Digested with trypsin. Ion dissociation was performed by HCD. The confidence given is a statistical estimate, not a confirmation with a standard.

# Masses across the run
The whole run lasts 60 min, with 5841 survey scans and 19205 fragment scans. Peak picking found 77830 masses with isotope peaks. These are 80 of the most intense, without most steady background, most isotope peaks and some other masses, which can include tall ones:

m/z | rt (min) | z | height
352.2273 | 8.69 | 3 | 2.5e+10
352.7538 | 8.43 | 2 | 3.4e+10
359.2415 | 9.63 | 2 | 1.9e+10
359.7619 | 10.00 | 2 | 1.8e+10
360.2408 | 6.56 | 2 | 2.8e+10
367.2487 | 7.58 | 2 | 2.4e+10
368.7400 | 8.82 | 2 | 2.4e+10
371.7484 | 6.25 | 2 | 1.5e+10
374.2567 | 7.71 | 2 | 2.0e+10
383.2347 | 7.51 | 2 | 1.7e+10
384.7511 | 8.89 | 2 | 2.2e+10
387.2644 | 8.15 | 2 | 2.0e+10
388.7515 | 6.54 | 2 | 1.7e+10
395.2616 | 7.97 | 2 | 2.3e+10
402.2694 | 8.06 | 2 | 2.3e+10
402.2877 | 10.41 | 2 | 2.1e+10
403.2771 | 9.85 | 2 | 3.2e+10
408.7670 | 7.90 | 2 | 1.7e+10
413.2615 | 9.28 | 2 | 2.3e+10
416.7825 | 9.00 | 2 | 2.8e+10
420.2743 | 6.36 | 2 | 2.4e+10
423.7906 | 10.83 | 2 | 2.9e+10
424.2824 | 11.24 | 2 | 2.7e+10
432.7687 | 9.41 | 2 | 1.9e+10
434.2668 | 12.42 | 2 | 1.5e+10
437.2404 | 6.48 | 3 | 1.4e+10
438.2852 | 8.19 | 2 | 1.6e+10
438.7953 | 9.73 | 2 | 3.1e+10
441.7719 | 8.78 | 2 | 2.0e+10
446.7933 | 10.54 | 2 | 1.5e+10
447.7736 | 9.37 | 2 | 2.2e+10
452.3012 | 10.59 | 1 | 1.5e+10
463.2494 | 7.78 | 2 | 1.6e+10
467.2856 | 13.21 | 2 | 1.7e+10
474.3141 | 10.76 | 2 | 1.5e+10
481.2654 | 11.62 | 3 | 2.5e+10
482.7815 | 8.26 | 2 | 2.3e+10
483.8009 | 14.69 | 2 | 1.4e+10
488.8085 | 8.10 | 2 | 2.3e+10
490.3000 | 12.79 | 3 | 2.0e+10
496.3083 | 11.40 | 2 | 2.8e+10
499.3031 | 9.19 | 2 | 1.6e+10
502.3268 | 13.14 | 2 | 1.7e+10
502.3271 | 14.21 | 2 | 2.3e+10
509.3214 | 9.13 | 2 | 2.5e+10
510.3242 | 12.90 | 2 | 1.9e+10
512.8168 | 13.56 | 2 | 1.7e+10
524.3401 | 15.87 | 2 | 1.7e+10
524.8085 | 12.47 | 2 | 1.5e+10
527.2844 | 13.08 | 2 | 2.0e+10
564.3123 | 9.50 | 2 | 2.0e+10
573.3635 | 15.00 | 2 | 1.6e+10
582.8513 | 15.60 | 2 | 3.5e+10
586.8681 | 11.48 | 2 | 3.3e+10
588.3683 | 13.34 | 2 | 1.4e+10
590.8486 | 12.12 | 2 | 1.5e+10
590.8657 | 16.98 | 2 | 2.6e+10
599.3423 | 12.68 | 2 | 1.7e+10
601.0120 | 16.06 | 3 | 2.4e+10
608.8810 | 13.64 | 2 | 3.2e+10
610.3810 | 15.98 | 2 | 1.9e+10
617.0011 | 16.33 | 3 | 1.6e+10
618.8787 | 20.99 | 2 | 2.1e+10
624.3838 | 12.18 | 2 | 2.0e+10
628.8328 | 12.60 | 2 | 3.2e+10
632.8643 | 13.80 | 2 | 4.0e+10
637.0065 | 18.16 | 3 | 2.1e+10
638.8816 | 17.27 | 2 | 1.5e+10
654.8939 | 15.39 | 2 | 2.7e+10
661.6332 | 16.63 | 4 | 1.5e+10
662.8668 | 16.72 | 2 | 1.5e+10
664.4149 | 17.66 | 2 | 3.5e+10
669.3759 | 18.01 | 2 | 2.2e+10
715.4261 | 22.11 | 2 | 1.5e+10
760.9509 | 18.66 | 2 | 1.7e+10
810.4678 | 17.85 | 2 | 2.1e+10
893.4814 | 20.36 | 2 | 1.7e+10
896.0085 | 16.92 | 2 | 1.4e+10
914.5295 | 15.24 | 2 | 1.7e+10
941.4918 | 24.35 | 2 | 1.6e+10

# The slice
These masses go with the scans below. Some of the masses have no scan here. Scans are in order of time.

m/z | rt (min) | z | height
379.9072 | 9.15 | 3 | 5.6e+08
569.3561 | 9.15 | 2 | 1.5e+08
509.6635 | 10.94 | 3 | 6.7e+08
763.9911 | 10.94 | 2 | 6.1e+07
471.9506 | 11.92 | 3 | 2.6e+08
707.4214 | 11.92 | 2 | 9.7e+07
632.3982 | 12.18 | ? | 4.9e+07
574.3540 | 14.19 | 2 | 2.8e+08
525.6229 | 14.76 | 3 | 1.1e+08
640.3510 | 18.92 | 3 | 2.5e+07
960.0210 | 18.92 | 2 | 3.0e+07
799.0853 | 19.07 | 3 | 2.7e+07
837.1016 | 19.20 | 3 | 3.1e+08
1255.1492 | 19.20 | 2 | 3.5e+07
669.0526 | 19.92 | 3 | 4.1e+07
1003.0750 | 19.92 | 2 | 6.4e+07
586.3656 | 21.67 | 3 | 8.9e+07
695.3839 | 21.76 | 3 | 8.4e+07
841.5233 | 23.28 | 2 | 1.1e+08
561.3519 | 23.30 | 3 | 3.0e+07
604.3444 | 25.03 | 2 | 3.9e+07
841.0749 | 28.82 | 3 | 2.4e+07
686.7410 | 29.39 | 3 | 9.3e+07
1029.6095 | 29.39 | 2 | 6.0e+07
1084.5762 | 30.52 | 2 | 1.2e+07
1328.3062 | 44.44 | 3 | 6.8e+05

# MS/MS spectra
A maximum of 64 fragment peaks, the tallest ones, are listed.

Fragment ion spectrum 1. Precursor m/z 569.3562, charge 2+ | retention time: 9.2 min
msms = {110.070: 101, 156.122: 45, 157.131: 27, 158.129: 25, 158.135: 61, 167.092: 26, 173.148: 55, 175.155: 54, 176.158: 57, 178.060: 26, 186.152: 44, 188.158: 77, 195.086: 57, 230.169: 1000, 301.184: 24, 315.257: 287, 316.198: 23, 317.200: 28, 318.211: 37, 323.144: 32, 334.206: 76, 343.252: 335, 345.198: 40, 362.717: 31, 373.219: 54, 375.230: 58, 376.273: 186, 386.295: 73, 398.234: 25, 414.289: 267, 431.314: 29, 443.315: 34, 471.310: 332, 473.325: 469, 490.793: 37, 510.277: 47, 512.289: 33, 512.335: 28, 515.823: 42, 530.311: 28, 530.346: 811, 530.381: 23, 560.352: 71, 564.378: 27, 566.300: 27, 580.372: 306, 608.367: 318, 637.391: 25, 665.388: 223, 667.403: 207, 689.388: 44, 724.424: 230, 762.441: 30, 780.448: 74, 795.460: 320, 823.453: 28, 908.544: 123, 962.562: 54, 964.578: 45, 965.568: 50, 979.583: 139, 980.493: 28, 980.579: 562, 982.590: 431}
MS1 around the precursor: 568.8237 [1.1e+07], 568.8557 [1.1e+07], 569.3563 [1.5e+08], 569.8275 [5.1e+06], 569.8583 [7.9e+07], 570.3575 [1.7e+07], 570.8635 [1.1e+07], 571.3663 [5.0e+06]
Peaks accounted for: 376.273 = y1, 473.325 = y2, 530.346 = y3, 667.403 = y4, 334.206 = y4++, 724.424 = y5, 362.717 = y5++, 795.460 = y6, 398.234 = y6++, 343.252 = b1, 414.289 = b2, 471.310 = b3, 608.367 = b4, 665.388 = b5, 762.441 = b6, 512.335 = y3-H2O, 315.257 = a1, 386.295 = a2, 443.315 = a3, 580.372 = a4, 637.391 = a5, 560.352 = precursor-H2O++, 167.092 = int(GH-CO), 195.086 = int(GH), 323.144 = int(AGHG), 110.070 = Imm-H, 230.169 = whole tag
Top candidate: (+229.16)-LAGHGPK(+229.16)
ID confidence: confident

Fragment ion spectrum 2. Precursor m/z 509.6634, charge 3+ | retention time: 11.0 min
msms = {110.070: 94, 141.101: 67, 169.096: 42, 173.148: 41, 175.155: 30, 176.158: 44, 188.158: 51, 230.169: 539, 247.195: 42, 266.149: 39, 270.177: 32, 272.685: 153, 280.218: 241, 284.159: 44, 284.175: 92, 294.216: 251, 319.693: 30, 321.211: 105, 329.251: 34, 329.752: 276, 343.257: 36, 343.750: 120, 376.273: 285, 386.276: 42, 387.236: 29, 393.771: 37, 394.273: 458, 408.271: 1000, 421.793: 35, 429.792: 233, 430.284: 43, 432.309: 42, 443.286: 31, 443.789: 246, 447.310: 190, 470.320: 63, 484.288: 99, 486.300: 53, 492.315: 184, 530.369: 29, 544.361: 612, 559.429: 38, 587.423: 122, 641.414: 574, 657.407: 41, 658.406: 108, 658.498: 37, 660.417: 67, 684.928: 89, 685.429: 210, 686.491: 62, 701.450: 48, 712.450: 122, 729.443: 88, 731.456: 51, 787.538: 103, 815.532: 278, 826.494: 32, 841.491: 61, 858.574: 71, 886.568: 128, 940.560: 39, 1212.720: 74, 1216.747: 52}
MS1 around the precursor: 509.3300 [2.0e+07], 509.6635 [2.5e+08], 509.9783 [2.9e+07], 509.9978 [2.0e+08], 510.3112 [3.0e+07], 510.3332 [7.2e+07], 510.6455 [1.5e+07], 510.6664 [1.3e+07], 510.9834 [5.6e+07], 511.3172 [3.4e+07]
Peaks accounted for: 376.273 = y1, 447.310 = y2, 544.361 = y3, 272.685 = y3++, 641.414 = y4, 321.211 = y4++, 712.450 = y5, 841.491 = y6, 940.560 = y7, 587.423 = b1, 294.216 = b1++, 686.491 = b2, 343.750 = b2++, 815.532 = b3, 408.271 = b3++, 886.568 = b4, 443.789 = b4++, 492.315 = b5++, 430.284 = y2-NH3, 559.429 = a1, 658.498 = a2, 787.538 = a3, 858.574 = a4, 141.101 = int(AP-CO), 169.096 = int(AP), 266.149 = int(APP), 230.169 = whole tag
Top candidate: (+229.16)-K(+229.16)VEAPPAK(+229.16)
ID confidence: confident

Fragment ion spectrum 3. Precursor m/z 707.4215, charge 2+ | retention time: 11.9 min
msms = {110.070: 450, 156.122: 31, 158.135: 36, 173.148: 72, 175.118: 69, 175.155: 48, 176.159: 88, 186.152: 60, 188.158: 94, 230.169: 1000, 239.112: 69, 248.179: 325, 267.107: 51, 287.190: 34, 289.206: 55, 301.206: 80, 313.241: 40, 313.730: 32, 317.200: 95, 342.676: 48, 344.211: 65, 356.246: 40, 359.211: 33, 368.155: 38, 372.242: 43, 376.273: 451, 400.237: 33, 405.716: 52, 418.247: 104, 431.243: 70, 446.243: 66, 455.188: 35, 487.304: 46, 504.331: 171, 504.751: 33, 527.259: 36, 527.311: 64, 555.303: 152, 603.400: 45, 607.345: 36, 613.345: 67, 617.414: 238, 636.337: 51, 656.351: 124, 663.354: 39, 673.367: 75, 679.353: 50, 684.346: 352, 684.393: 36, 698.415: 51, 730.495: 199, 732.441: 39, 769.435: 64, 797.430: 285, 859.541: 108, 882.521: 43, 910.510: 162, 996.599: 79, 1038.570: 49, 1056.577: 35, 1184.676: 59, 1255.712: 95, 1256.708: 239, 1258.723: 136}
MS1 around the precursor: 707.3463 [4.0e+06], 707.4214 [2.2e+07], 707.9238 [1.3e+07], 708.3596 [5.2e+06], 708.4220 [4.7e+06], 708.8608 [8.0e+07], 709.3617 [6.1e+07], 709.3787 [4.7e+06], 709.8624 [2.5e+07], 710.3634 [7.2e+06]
Peaks accounted for: 376.273 = y1, 504.331 = y2, 617.414 = y3, 730.495 = y4, 859.541 = y5, 996.599 = y6, 317.200 = b1, 418.247 = b2, 555.303 = b3, 684.346 = b4, 342.676 = b4++, 797.430 = b5, 910.510 = b6, 1038.570 = b7, 487.304 = y2-NH3, 400.237 = b2-H2O, 289.206 = a1, 527.311 = a3, 656.351 = a4, 769.435 = a5, 882.521 = a6, 698.415 = precursor-H2O++, 239.112 = int(TH), 267.107 = int(HE), 368.155 = int(THE), 110.070 = Imm-H, 230.169 = whole tag
Top candidate: (+229.16)-STHEILQK(+229.16)
ID confidence: confident

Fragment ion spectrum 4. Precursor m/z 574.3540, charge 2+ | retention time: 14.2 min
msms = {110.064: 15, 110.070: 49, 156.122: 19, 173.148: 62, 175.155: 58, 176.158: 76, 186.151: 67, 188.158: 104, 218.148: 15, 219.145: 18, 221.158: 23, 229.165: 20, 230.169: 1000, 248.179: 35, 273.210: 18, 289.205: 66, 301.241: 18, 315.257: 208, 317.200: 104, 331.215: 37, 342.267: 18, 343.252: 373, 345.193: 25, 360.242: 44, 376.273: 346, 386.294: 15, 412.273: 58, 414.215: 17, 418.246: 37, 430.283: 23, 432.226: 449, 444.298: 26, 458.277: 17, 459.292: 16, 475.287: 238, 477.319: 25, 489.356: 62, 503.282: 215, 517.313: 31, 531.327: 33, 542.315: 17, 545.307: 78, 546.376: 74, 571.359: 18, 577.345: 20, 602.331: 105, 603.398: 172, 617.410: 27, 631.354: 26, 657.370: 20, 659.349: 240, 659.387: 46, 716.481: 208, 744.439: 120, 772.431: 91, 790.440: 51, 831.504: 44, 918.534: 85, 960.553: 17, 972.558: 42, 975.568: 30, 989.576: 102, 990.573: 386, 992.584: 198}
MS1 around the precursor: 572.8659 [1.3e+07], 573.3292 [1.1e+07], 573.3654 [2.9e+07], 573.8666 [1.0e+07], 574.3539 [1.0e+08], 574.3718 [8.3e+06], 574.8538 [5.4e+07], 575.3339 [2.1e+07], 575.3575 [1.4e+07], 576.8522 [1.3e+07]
Peaks accounted for: 376.273 = y1, 489.356 = y2, 546.376 = y3, 603.398 = y4, 716.481 = y5, 831.504 = y6, 317.200 = b1, 432.226 = b2, 545.307 = b3, 602.331 = b4, 659.349 = b5, 772.431 = b6, 414.215 = b2-H2O, 289.205 = a1, 517.313 = a3, 631.354 = a5, 744.439 = a6, 230.169 = whole tag
Top candidate: (+229.16)-SDLGGIK(+229.16)
ID confidence: confident

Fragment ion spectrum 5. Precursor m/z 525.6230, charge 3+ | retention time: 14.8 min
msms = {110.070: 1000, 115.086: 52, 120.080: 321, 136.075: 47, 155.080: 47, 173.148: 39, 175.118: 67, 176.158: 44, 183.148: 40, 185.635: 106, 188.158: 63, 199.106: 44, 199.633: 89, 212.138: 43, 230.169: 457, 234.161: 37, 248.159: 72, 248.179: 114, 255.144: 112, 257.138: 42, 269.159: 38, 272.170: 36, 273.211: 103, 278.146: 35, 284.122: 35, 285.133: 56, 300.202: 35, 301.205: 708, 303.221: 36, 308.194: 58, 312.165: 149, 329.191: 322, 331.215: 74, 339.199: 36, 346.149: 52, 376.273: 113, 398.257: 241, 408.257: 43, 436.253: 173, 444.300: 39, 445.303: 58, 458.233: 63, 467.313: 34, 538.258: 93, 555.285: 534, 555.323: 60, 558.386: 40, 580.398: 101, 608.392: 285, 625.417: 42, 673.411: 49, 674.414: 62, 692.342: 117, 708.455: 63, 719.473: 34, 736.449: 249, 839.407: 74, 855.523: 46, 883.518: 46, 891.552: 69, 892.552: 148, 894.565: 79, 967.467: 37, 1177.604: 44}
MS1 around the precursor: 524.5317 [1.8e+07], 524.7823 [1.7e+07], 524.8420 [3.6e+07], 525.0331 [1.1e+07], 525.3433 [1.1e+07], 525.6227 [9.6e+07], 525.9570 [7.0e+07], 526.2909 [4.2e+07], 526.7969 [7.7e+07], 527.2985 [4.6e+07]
Peaks accounted for: 175.118 = y1, 272.170 = y2, 329.191 = y3, 458.233 = y4, 555.285 = y5, 278.146 = y5++, 692.342 = y6, 839.407 = y7, 967.467 = y8, 1177.604 = y10, 301.205 = b1, 398.257 = b2, 608.392 = b4, 736.449 = b5, 883.518 = b6, 255.144 = y2-NH3, 312.165 = y3-NH3, 538.258 = y5-NH3, 273.211 = a1, 467.313 = a3, 580.398 = a4, 708.455 = a5, 855.523 = a6, 155.080 = int(GP), 257.138 = int(FH-CO), 284.122 = int(PEG), 285.133 = int(FH), 308.194 = int(PPL), 339.199 = int(PLQ), 436.253 = int(PPLQ), 110.070 = Imm-H, 120.080 = Imm-F, 230.169 = whole tag
Top candidate: (+229.16)-APPLQFHPEGPR
ID confidence: confident

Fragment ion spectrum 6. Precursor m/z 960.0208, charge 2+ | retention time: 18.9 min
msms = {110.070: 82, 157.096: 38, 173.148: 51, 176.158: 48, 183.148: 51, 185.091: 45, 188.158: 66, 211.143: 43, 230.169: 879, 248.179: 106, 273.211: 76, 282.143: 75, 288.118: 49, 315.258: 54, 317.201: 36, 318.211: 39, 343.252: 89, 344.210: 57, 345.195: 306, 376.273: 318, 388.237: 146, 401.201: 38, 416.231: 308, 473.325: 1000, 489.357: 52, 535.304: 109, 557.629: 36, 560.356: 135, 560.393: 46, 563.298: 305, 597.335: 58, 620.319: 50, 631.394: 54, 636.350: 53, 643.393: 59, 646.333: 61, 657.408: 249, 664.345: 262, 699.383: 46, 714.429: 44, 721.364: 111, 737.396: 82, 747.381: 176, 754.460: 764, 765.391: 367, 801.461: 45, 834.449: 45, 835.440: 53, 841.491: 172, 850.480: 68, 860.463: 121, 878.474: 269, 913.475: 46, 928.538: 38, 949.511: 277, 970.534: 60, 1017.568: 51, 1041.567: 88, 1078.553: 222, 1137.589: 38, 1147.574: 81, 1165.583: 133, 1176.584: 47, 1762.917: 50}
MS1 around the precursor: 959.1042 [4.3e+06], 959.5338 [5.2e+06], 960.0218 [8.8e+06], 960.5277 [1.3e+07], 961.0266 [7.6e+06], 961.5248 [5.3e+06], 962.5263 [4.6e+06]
Peaks accounted for: 376.273 = y1, 473.325 = y2, 560.356 = y3, 657.408 = y4, 754.460 = y5, 841.491 = y6, 970.534 = y7, 1041.567 = y8, 345.195 = b1, 416.231 = b2, 563.298 = b3, 664.345 = b4, 765.391 = b5, 878.474 = b6, 949.511 = b7, 1078.553 = b8, 1165.583 = b9, 646.333 = b4-H2O, 747.381 = b5-H2O, 860.463 = b6-H2O, 1147.574 = b9-H2O, 317.201 = a1, 388.237 = a2, 535.304 = a3, 636.350 = a4, 737.396 = a5, 850.480 = a6, 1137.589 = a9, 157.096 = int(SP-CO), 185.091 = int(SP), 282.143 = int(SPP), 288.118 = int(AES), 401.201 = int(LAES), 230.169 = whole tag
Top candidate: (+229.16)-DAFTTLAESPPSPK(+229.16)
ID confidence: confident

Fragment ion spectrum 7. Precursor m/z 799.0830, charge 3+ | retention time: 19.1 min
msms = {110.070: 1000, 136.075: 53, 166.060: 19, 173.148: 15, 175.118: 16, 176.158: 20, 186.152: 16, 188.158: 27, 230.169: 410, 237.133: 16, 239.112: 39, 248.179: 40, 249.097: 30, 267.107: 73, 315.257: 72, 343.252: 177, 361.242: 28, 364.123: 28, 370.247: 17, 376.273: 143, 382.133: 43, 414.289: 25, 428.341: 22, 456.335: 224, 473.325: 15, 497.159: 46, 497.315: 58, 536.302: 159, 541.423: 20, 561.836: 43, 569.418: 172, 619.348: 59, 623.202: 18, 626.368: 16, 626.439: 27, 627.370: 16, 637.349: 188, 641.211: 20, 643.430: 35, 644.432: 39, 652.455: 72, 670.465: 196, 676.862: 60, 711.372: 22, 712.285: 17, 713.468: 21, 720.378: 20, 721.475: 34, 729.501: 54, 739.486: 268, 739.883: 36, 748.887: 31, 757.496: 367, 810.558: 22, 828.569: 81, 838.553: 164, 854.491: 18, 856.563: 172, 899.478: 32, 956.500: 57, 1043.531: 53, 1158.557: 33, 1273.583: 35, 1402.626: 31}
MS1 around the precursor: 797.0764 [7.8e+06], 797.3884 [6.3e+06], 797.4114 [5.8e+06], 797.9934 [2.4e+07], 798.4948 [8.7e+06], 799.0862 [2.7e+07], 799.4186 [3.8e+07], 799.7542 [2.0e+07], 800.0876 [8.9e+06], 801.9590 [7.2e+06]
Peaks accounted for: 376.273 = y1, 536.302 = y2, 637.349 = y3, 899.478 = y5, 956.500 = y6, 1043.531 = y7, 1158.557 = y8, 1273.583 = y9, 1402.626 = y10, 343.252 = b1, 456.335 = b2, 569.418 = b3, 670.465 = b4, 757.496 = b5, 856.563 = b6, 497.315 = b7++, 561.836 = b8++, 619.348 = b9++, 676.862 = b10++, 720.378 = b11++, 748.887 = b12++, 652.455 = b4-H2O, 739.486 = b5-H2O, 838.553 = b6-H2O, 711.372 = b11-H2O++, 739.883 = b12-H2O++, 315.257 = a1, 428.341 = a2, 541.423 = a3, 729.501 = a5, 828.569 = a6, 237.133 = int(VH), 239.112 = int(HE-CO), 249.097 = int(HE-H2O), 267.107 = int(HE), 364.123 = int(HED-H2O), 382.133 = int(HED), 497.159 = int(HEDD), 110.070 = Imm-H, 136.075 = Imm-Y, 230.169 = whole tag
Top candidate: (+229.16)-LLLTSVHEDDSGVYTC(+57.02)K(+229.16)
ID confidence: confident

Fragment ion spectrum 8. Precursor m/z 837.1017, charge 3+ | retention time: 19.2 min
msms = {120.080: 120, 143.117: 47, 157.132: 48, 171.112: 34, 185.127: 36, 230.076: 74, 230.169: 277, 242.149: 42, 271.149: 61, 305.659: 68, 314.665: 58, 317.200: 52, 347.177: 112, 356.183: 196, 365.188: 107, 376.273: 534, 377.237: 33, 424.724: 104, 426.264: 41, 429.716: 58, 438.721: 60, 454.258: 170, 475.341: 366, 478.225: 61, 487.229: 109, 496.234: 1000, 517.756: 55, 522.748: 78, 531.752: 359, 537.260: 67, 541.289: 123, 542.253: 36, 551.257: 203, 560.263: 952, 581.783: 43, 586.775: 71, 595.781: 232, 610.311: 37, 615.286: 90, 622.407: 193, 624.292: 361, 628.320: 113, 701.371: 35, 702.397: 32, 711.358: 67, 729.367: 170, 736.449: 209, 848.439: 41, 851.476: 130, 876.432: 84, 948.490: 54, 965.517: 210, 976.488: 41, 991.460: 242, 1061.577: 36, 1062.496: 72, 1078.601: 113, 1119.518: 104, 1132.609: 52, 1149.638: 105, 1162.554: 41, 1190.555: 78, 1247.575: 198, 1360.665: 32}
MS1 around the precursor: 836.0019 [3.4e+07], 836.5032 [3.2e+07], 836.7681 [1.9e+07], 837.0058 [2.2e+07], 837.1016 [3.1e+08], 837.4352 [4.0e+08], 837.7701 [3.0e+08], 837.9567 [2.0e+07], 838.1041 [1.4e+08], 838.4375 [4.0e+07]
Peaks accounted for: 376.273 = y1, 475.341 = y2, 622.407 = y3, 736.449 = y4, 851.476 = y5, 965.517 = y6, 1078.601 = y7, 1149.638 = y8, 317.200 = b1, 454.258 = b2, 541.289 = b3, 271.149 = b3++, 628.320 = b4, 314.665 = b4++, 729.367 = b5, 365.188 = b5++, 876.432 = b6, 438.721 = b6++, 991.460 = b7, 496.234 = b7++, 1062.496 = b8, 531.752 = b8++, 1119.518 = b9, 560.263 = b9++, 1190.555 = b10, 595.781 = b10++, 1247.575 = b11, 624.292 = b11++, 1360.665 = b12, 948.490 = y6-NH3, 1061.577 = y7-NH3, 1132.609 = y8-NH3, 976.488 = y17-NH3++, 610.311 = b4-H2O, 305.659 = b4-H2O++, 711.358 = b5-H2O, 356.183 = b5-H2O++, 429.716 = b6-H2O++, 487.229 = b7-H2O++, 522.748 = b8-H2O++, 551.257 = b9-H2O++, 586.775 = b10-H2O++, 615.286 = b11-H2O++, 426.264 = a2, 701.371 = a5, 848.439 = a6, 1162.554 = a10, 143.117 = int(GI-CO), 157.132 = int(IA-CO), 171.112 = int(GI), 185.127 = int(IA), 230.076 = int(ND), 242.149 = int(AGI), 120.080 = Imm-F, 230.169 = whole tag
Top candidate: (+229.16)-SHSSTFDAGAGIALNDNFVK(+229.16)
ID confidence: confident

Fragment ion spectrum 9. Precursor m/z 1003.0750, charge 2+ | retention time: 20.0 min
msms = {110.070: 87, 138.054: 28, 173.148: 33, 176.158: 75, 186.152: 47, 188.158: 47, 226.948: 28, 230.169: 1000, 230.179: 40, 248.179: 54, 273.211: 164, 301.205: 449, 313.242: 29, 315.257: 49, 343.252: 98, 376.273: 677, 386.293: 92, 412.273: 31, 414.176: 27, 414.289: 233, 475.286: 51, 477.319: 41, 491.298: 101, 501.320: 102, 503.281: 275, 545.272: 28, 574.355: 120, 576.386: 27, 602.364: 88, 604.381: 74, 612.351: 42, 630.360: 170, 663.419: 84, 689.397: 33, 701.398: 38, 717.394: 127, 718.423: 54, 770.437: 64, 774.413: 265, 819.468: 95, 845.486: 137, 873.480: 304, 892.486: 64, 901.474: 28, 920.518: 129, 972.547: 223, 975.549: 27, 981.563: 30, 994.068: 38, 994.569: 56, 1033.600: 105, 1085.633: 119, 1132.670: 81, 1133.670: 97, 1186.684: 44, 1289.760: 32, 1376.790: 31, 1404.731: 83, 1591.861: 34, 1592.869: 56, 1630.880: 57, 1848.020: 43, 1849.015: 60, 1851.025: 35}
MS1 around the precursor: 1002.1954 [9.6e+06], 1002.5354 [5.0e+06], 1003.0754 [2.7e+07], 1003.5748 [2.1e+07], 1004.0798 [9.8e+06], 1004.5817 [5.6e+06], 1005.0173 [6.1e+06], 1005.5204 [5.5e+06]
Peaks accounted for: 376.273 = y1, 491.298 = y2, 604.381 = y3, 718.423 = y4, 819.468 = y5, 920.518 = y6, 1033.600 = y7, 1132.670 = y8, 1591.861 = y13, 301.205 = b1, 414.289 = b2, 501.320 = b3, 630.360 = b4, 717.394 = b5, 774.413 = b6, 873.480 = b7, 972.547 = b8, 1085.633 = b9, 1186.684 = b10, 701.398 = y4-NH3, 612.351 = b4-H2O, 273.211 = a1, 386.293 = a2, 602.364 = a4, 689.397 = a5, 845.486 = a7, 994.068 = precursor-H2O++, 994.569 = precursor-NH3++, 230.169 = whole tag, 1133.670 = y8 13C, 1592.869 = y13 13C
Top candidate: (+229.16)-AISESGVVLTTNLDK(+229.16)
ID confidence: confident

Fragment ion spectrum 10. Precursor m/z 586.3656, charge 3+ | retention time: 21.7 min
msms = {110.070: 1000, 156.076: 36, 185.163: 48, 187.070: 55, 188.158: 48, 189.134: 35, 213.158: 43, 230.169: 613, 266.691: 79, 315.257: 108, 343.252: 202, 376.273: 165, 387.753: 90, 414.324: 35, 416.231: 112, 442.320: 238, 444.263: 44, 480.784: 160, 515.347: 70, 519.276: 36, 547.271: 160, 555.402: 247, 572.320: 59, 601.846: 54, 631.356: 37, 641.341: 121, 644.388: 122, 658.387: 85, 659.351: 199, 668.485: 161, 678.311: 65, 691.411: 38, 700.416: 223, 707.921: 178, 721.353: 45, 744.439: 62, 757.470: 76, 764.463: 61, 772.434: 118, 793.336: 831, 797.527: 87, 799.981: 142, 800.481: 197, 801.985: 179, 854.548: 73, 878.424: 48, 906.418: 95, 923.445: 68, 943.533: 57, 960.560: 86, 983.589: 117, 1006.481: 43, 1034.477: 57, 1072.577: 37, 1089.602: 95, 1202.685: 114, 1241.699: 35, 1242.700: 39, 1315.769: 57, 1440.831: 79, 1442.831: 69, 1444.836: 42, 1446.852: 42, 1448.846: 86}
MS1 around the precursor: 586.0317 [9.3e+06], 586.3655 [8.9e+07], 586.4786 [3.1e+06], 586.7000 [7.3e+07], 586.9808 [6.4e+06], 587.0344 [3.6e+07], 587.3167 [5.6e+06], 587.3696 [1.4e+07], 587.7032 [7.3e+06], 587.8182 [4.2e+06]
Peaks accounted for: 387.753 = y4++, 960.560 = y6, 480.784 = y6++, 1089.602 = y7, 1202.685 = y8, 601.846 = y8++, 707.921 = y10++, 343.252 = b1, 555.402 = b3, 668.485 = b4, 797.527 = b5, 983.589 = b7, 757.470 = y4-NH3, 943.533 = y6-NH3, 1072.577 = y7-NH3, 315.257 = a1, 230.169 = whole tag
Top candidate: (+229.16)-ILVLEADEK(+229.16)IR
ID confidence: possible
Next best: (+229.16)-IVLELADEK(+229.16)IR [unlikely]; (+229.16)-ILVELADEK(+229.16)IR [unlikely]
These differ by one swap of neighbours.

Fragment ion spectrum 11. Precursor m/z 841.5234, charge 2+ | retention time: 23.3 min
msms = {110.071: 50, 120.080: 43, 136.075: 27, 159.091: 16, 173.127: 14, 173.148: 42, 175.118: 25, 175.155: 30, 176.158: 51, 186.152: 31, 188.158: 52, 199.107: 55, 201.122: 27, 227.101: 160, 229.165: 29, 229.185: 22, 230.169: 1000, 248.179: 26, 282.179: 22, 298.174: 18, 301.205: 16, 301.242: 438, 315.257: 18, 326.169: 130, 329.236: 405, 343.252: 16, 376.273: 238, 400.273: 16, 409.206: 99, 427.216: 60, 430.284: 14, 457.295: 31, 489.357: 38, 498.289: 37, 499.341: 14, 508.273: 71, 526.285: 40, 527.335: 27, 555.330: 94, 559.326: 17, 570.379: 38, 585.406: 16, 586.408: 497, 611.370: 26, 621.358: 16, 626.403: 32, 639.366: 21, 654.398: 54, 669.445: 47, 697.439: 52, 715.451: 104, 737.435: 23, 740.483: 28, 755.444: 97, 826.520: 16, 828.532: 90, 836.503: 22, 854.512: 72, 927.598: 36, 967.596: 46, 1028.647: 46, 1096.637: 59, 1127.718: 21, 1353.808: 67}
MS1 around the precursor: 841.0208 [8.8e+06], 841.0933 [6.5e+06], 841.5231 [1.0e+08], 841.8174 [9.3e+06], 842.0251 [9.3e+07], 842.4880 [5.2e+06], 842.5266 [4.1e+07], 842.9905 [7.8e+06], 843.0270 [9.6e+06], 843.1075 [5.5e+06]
Peaks accounted for: 376.273 = y1, 489.357 = y2, 586.408 = y3, 715.451 = y4, 828.532 = y5, 927.598 = y6, 1028.647 = y7, 1127.718 = y8, 1353.808 = y10, 329.236 = b1, 555.330 = b3, 654.398 = b4, 755.444 = b5, 854.512 = b6, 967.596 = b7, 1096.637 = b8, 697.439 = y4-H2O, 737.435 = b5-H2O, 836.503 = b6-H2O, 301.242 = a1, 527.335 = a3, 626.403 = a4, 826.520 = a6, 173.127 = int(VT-CO), 199.107 = int(PE-CO), 201.122 = int(VT), 227.101 = int(PE), 326.169 = int(PEV), 427.216 = int(PEVT), 526.285 = int(PEVTV), 639.366 = int(PEVTVL), 230.169 = whole tag
Top candidate: (+229.16)-VPEVTVLEPLK(+229.16)
ID confidence: confident

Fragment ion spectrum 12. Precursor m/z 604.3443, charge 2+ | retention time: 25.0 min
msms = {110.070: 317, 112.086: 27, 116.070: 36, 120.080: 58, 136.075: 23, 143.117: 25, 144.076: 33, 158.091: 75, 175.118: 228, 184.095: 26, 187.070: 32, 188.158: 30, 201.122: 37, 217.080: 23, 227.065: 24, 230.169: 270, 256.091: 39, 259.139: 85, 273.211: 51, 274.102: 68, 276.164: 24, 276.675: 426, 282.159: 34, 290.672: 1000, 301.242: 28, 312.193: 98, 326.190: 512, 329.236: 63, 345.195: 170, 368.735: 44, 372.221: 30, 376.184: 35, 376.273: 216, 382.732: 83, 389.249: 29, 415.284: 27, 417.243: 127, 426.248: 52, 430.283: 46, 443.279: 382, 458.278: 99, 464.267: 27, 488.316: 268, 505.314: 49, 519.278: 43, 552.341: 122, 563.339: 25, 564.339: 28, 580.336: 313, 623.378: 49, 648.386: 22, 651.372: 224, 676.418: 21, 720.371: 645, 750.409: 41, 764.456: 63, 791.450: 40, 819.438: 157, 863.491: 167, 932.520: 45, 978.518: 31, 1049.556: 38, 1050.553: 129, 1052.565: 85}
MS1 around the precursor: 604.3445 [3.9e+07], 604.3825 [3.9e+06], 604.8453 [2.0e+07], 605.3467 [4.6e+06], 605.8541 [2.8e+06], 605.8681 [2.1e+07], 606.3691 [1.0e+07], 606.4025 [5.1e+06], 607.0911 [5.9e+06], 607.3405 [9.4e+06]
Peaks accounted for: 175.118 = y1, 276.164 = y2, 389.249 = y3, 488.316 = y4, 750.409 = y6, 863.491 = y7, 345.195 = b1, 458.278 = b2, 720.371 = b4, 819.438 = b5, 932.520 = b6, 158.091 = y1-NH3, 259.139 = y2-NH3, 372.221 = y3-NH3, 430.283 = a2, 791.450 = a5, 376.184 = int(IFD), 112.086 = Imm-R-NH3, 120.080 = Imm-F, 230.169 = whole tag
Top candidate: (+229.16)-DIFDVLTR
ID confidence: confident

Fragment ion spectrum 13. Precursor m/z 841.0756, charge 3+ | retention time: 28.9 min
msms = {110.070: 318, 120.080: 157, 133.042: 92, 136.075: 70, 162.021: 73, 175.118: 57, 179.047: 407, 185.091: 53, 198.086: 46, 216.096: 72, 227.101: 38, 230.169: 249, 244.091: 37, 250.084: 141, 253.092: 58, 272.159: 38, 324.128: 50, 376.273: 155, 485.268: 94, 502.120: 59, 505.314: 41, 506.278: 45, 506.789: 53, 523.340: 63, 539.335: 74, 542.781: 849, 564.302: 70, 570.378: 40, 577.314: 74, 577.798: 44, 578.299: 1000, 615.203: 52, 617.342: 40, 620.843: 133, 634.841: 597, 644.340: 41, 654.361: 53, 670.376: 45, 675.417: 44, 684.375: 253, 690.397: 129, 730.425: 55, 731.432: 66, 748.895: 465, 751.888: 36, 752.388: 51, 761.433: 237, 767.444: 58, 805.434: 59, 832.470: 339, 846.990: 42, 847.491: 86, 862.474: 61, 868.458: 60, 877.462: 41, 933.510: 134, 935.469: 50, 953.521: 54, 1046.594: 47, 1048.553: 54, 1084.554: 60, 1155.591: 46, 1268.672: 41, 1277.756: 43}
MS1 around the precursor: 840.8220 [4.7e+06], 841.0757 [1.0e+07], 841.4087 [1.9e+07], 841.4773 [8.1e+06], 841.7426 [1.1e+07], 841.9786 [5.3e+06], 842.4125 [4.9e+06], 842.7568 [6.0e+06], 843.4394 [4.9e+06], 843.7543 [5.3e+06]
Peaks accounted for: 179.047 = y1, 250.084 = y2, 506.278 = b2, 577.314 = b3, 690.397 = b4, 761.433 = b5, 832.470 = b6, 485.268 = b7++, 1084.554 = b8, 542.781 = b8++, 1155.591 = b9, 578.299 = b9++, 1268.672 = b10, 634.841 = b10++, 684.375 = b11++, 748.895 = b12++, 805.434 = b13++, 877.462 = b15++, 868.458 = b15-H2O++, 198.086 = int(NT-H2O), 216.096 = int(NT), 253.092 = int(HD), 324.128 = int(AHD), 110.070 = Imm-H, 120.080 = Imm-F, 133.042 = Imm-C(cam), 230.169 = whole tag
Top candidate: (+229.16)-FEALAAHDALVELSGAMNTTAC(+57.02)
ID confidence: confident

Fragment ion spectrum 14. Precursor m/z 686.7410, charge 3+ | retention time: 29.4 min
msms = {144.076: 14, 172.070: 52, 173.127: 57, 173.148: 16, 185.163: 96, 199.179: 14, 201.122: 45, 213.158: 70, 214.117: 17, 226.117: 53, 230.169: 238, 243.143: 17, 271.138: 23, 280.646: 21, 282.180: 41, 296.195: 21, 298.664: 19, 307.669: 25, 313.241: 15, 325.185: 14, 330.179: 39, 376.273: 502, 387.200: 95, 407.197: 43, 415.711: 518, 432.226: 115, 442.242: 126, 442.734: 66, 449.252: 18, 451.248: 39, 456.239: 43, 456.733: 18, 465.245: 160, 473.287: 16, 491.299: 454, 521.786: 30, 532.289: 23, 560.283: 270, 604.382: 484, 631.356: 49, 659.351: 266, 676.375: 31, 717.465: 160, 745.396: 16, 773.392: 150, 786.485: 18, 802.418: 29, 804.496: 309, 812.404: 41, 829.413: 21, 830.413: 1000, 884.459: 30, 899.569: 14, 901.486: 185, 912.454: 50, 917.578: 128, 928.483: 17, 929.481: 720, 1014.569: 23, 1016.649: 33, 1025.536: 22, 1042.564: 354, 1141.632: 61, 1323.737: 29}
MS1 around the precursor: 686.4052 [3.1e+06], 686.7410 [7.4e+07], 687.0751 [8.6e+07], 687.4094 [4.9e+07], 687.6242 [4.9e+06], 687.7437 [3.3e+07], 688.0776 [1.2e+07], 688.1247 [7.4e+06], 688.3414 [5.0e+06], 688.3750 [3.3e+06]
Peaks accounted for: 376.273 = y1, 491.299 = y2, 604.382 = y3, 717.465 = y4, 804.496 = y5, 917.578 = y6, 1016.649 = y7, 432.226 = b2, 560.283 = b3, 659.351 = b4, 773.392 = b5, 830.413 = b6, 929.481 = b7, 1042.564 = b8, 1141.632 = b9, 473.287 = y2-H2O, 786.485 = y5-H2O, 899.569 = y6-H2O, 812.404 = b6-H2O, 912.454 = b7-NH3, 1025.536 = b8-NH3, 1323.737 = b11-H2O, 532.289 = a3, 631.356 = a4, 745.396 = a5, 802.418 = a6, 901.486 = a7, 1014.569 = a8, 144.076 = int(NG-CO), 172.070 = int(NG), 173.127 = int(LS-CO), 185.163 = int(VL-CO), 201.122 = int(LS), 213.158 = int(VL), 214.117 = int(VN), 271.138 = int(VNG), 230.169 = whole tag
Top candidate: (+229.16)-SDQVNGVLVLSLLDK(+229.16)
ID confidence: confident

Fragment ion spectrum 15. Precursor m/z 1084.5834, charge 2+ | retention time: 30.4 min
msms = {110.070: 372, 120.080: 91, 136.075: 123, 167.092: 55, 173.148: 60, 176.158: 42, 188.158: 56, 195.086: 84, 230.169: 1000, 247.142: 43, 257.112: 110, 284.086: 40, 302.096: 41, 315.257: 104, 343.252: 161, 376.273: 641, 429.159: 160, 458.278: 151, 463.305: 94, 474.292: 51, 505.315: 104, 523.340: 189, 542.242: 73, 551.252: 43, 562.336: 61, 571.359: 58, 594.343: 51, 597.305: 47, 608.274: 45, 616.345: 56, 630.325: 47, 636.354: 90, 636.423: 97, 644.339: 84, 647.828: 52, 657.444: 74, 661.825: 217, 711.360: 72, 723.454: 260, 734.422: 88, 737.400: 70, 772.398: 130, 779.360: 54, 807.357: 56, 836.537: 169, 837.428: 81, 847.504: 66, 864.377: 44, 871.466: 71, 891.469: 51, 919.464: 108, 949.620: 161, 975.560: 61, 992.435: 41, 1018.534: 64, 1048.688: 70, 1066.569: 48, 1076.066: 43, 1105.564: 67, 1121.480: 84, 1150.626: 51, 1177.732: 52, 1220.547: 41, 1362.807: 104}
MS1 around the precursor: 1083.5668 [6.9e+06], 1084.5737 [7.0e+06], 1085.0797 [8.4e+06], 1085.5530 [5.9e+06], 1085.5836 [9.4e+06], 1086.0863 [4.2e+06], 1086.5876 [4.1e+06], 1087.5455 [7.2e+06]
Peaks accounted for: 376.273 = y1, 463.305 = y2, 594.343 = y3, 837.428 = y5, 1150.626 = y8, 343.252 = b1, 458.278 = b2, 644.339 = b4, 772.398 = b5, 919.464 = b6, 1018.534 = b7, 1105.564 = b8, 616.345 = y9-H2O++, 315.257 = a1, 891.469 = a6, 1076.066 = precursor-NH3++, 284.086 = int(DGE-H2O), 302.096 = int(DGE), 120.080 = Imm-F, 230.169 = whole tag
Top candidate: (+229.16)-LDGEQFVSLLNEMSK(+229.16)
ID confidence: confident

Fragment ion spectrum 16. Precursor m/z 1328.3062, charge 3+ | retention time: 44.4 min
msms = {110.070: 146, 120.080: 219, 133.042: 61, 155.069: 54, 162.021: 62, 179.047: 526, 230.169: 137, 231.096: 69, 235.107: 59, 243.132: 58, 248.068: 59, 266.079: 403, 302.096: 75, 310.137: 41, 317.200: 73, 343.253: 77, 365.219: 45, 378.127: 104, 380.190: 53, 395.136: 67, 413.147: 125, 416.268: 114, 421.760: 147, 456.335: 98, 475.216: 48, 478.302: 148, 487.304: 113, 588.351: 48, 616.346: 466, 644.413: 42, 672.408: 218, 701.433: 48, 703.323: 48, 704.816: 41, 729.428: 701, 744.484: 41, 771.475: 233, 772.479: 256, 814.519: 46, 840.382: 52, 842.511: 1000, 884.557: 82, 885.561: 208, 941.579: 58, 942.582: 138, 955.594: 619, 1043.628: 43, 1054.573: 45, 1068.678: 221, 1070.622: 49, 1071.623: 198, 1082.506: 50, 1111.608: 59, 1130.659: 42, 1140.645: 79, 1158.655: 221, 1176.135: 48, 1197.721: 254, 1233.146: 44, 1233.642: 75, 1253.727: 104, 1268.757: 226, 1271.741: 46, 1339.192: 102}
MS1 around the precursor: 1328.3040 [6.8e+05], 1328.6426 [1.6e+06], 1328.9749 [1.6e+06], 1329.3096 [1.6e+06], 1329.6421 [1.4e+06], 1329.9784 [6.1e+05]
Peaks accounted for: 179.047 = y1, 266.079 = y2, 413.147 = y3, 317.200 = b1, 416.268 = b2, 487.304 = b3, 616.346 = b4, 729.428 = b5, 842.511 = b6, 955.594 = b7, 1068.678 = b8, 1197.721 = b9, 1268.757 = b10, 1054.573 = b17++, 1233.146 = b20++, 248.068 = y2-H2O, 395.136 = y3-H2O, 1339.192 = b22-NH3++, 588.351 = a4, 701.433 = a5, 814.519 = a6, 231.096 = int(TE), 235.107 = int(FS), 243.132 = int(EL), 302.096 = int(DDA), 378.127 = int(FDD), 380.190 = int(EHL), 475.216 = int(PTEF), 703.323 = int(PTEFVE), 110.070 = Imm-H, 120.080 = Imm-F, 133.042 = Imm-C(cam), 230.169 = whole tag, 1233.642 = b20++ 13C
Top candidate: (+229.16)-SVAELLIIEAPTEFVEHLEDQTVTEFDDAVFSC(+57.02)
ID confidence: probable

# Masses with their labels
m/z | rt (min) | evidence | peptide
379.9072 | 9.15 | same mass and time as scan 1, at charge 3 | (+229.16)-LAGHGPK(+229.16)
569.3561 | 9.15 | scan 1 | (+229.16)-LAGHGPK(+229.16)
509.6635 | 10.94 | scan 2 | (+229.16)-K(+229.16)VEAPPAK(+229.16)
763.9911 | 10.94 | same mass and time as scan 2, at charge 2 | (+229.16)-K(+229.16)VEAPPAK(+229.16)
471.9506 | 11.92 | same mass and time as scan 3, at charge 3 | (+229.16)-STHEILQK(+229.16)
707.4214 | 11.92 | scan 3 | (+229.16)-STHEILQK(+229.16)
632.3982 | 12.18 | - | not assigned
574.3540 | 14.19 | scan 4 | (+229.16)-SDLGGIK(+229.16)
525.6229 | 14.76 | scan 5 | (+229.16)-APPLQFHPEGPR
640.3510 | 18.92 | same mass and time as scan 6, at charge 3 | (+229.16)-DAFTTLAESPPSPK(+229.16)
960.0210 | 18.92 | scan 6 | (+229.16)-DAFTTLAESPPSPK(+229.16)
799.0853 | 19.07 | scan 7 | (+229.16)-LLLTSVHEDDSGVYTC(+57.02)K(+229.16)
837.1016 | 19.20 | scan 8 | (+229.16)-SHSSTFDAGAGIALNDNFVK(+229.16)
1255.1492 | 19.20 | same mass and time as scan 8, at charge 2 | (+229.16)-SHSSTFDAGAGIALNDNFVK(+229.16)
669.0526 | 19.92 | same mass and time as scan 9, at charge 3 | (+229.16)-AISESGVVLTTNLDK(+229.16)
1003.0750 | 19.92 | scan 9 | (+229.16)-AISESGVVLTTNLDK(+229.16)
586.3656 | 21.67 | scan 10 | (+229.16)-ILVLEADEK(+229.16)IR (only a guess)
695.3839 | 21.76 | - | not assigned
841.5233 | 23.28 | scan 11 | (+229.16)-VPEVTVLEPLK(+229.16)
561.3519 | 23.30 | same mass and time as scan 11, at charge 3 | (+229.16)-VPEVTVLEPLK(+229.16)
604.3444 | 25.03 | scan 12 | (+229.16)-DIFDVLTR
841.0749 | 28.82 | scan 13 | (+229.16)-FEALAAHDALVELSGAMNTTAC(+57.02)
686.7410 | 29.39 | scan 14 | (+229.16)-SDQVNGVLVLSLLDK(+229.16)
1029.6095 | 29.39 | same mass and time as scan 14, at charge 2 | (+229.16)-SDQVNGVLVLSLLDK(+229.16)
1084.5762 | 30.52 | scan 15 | (+229.16)-LDGEQFVSLLNEMSK(+229.16)
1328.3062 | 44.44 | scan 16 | (+229.16)-SVAELLIIEAPTEFVEHLEDQTVTEFDDAVFSC(+57.02)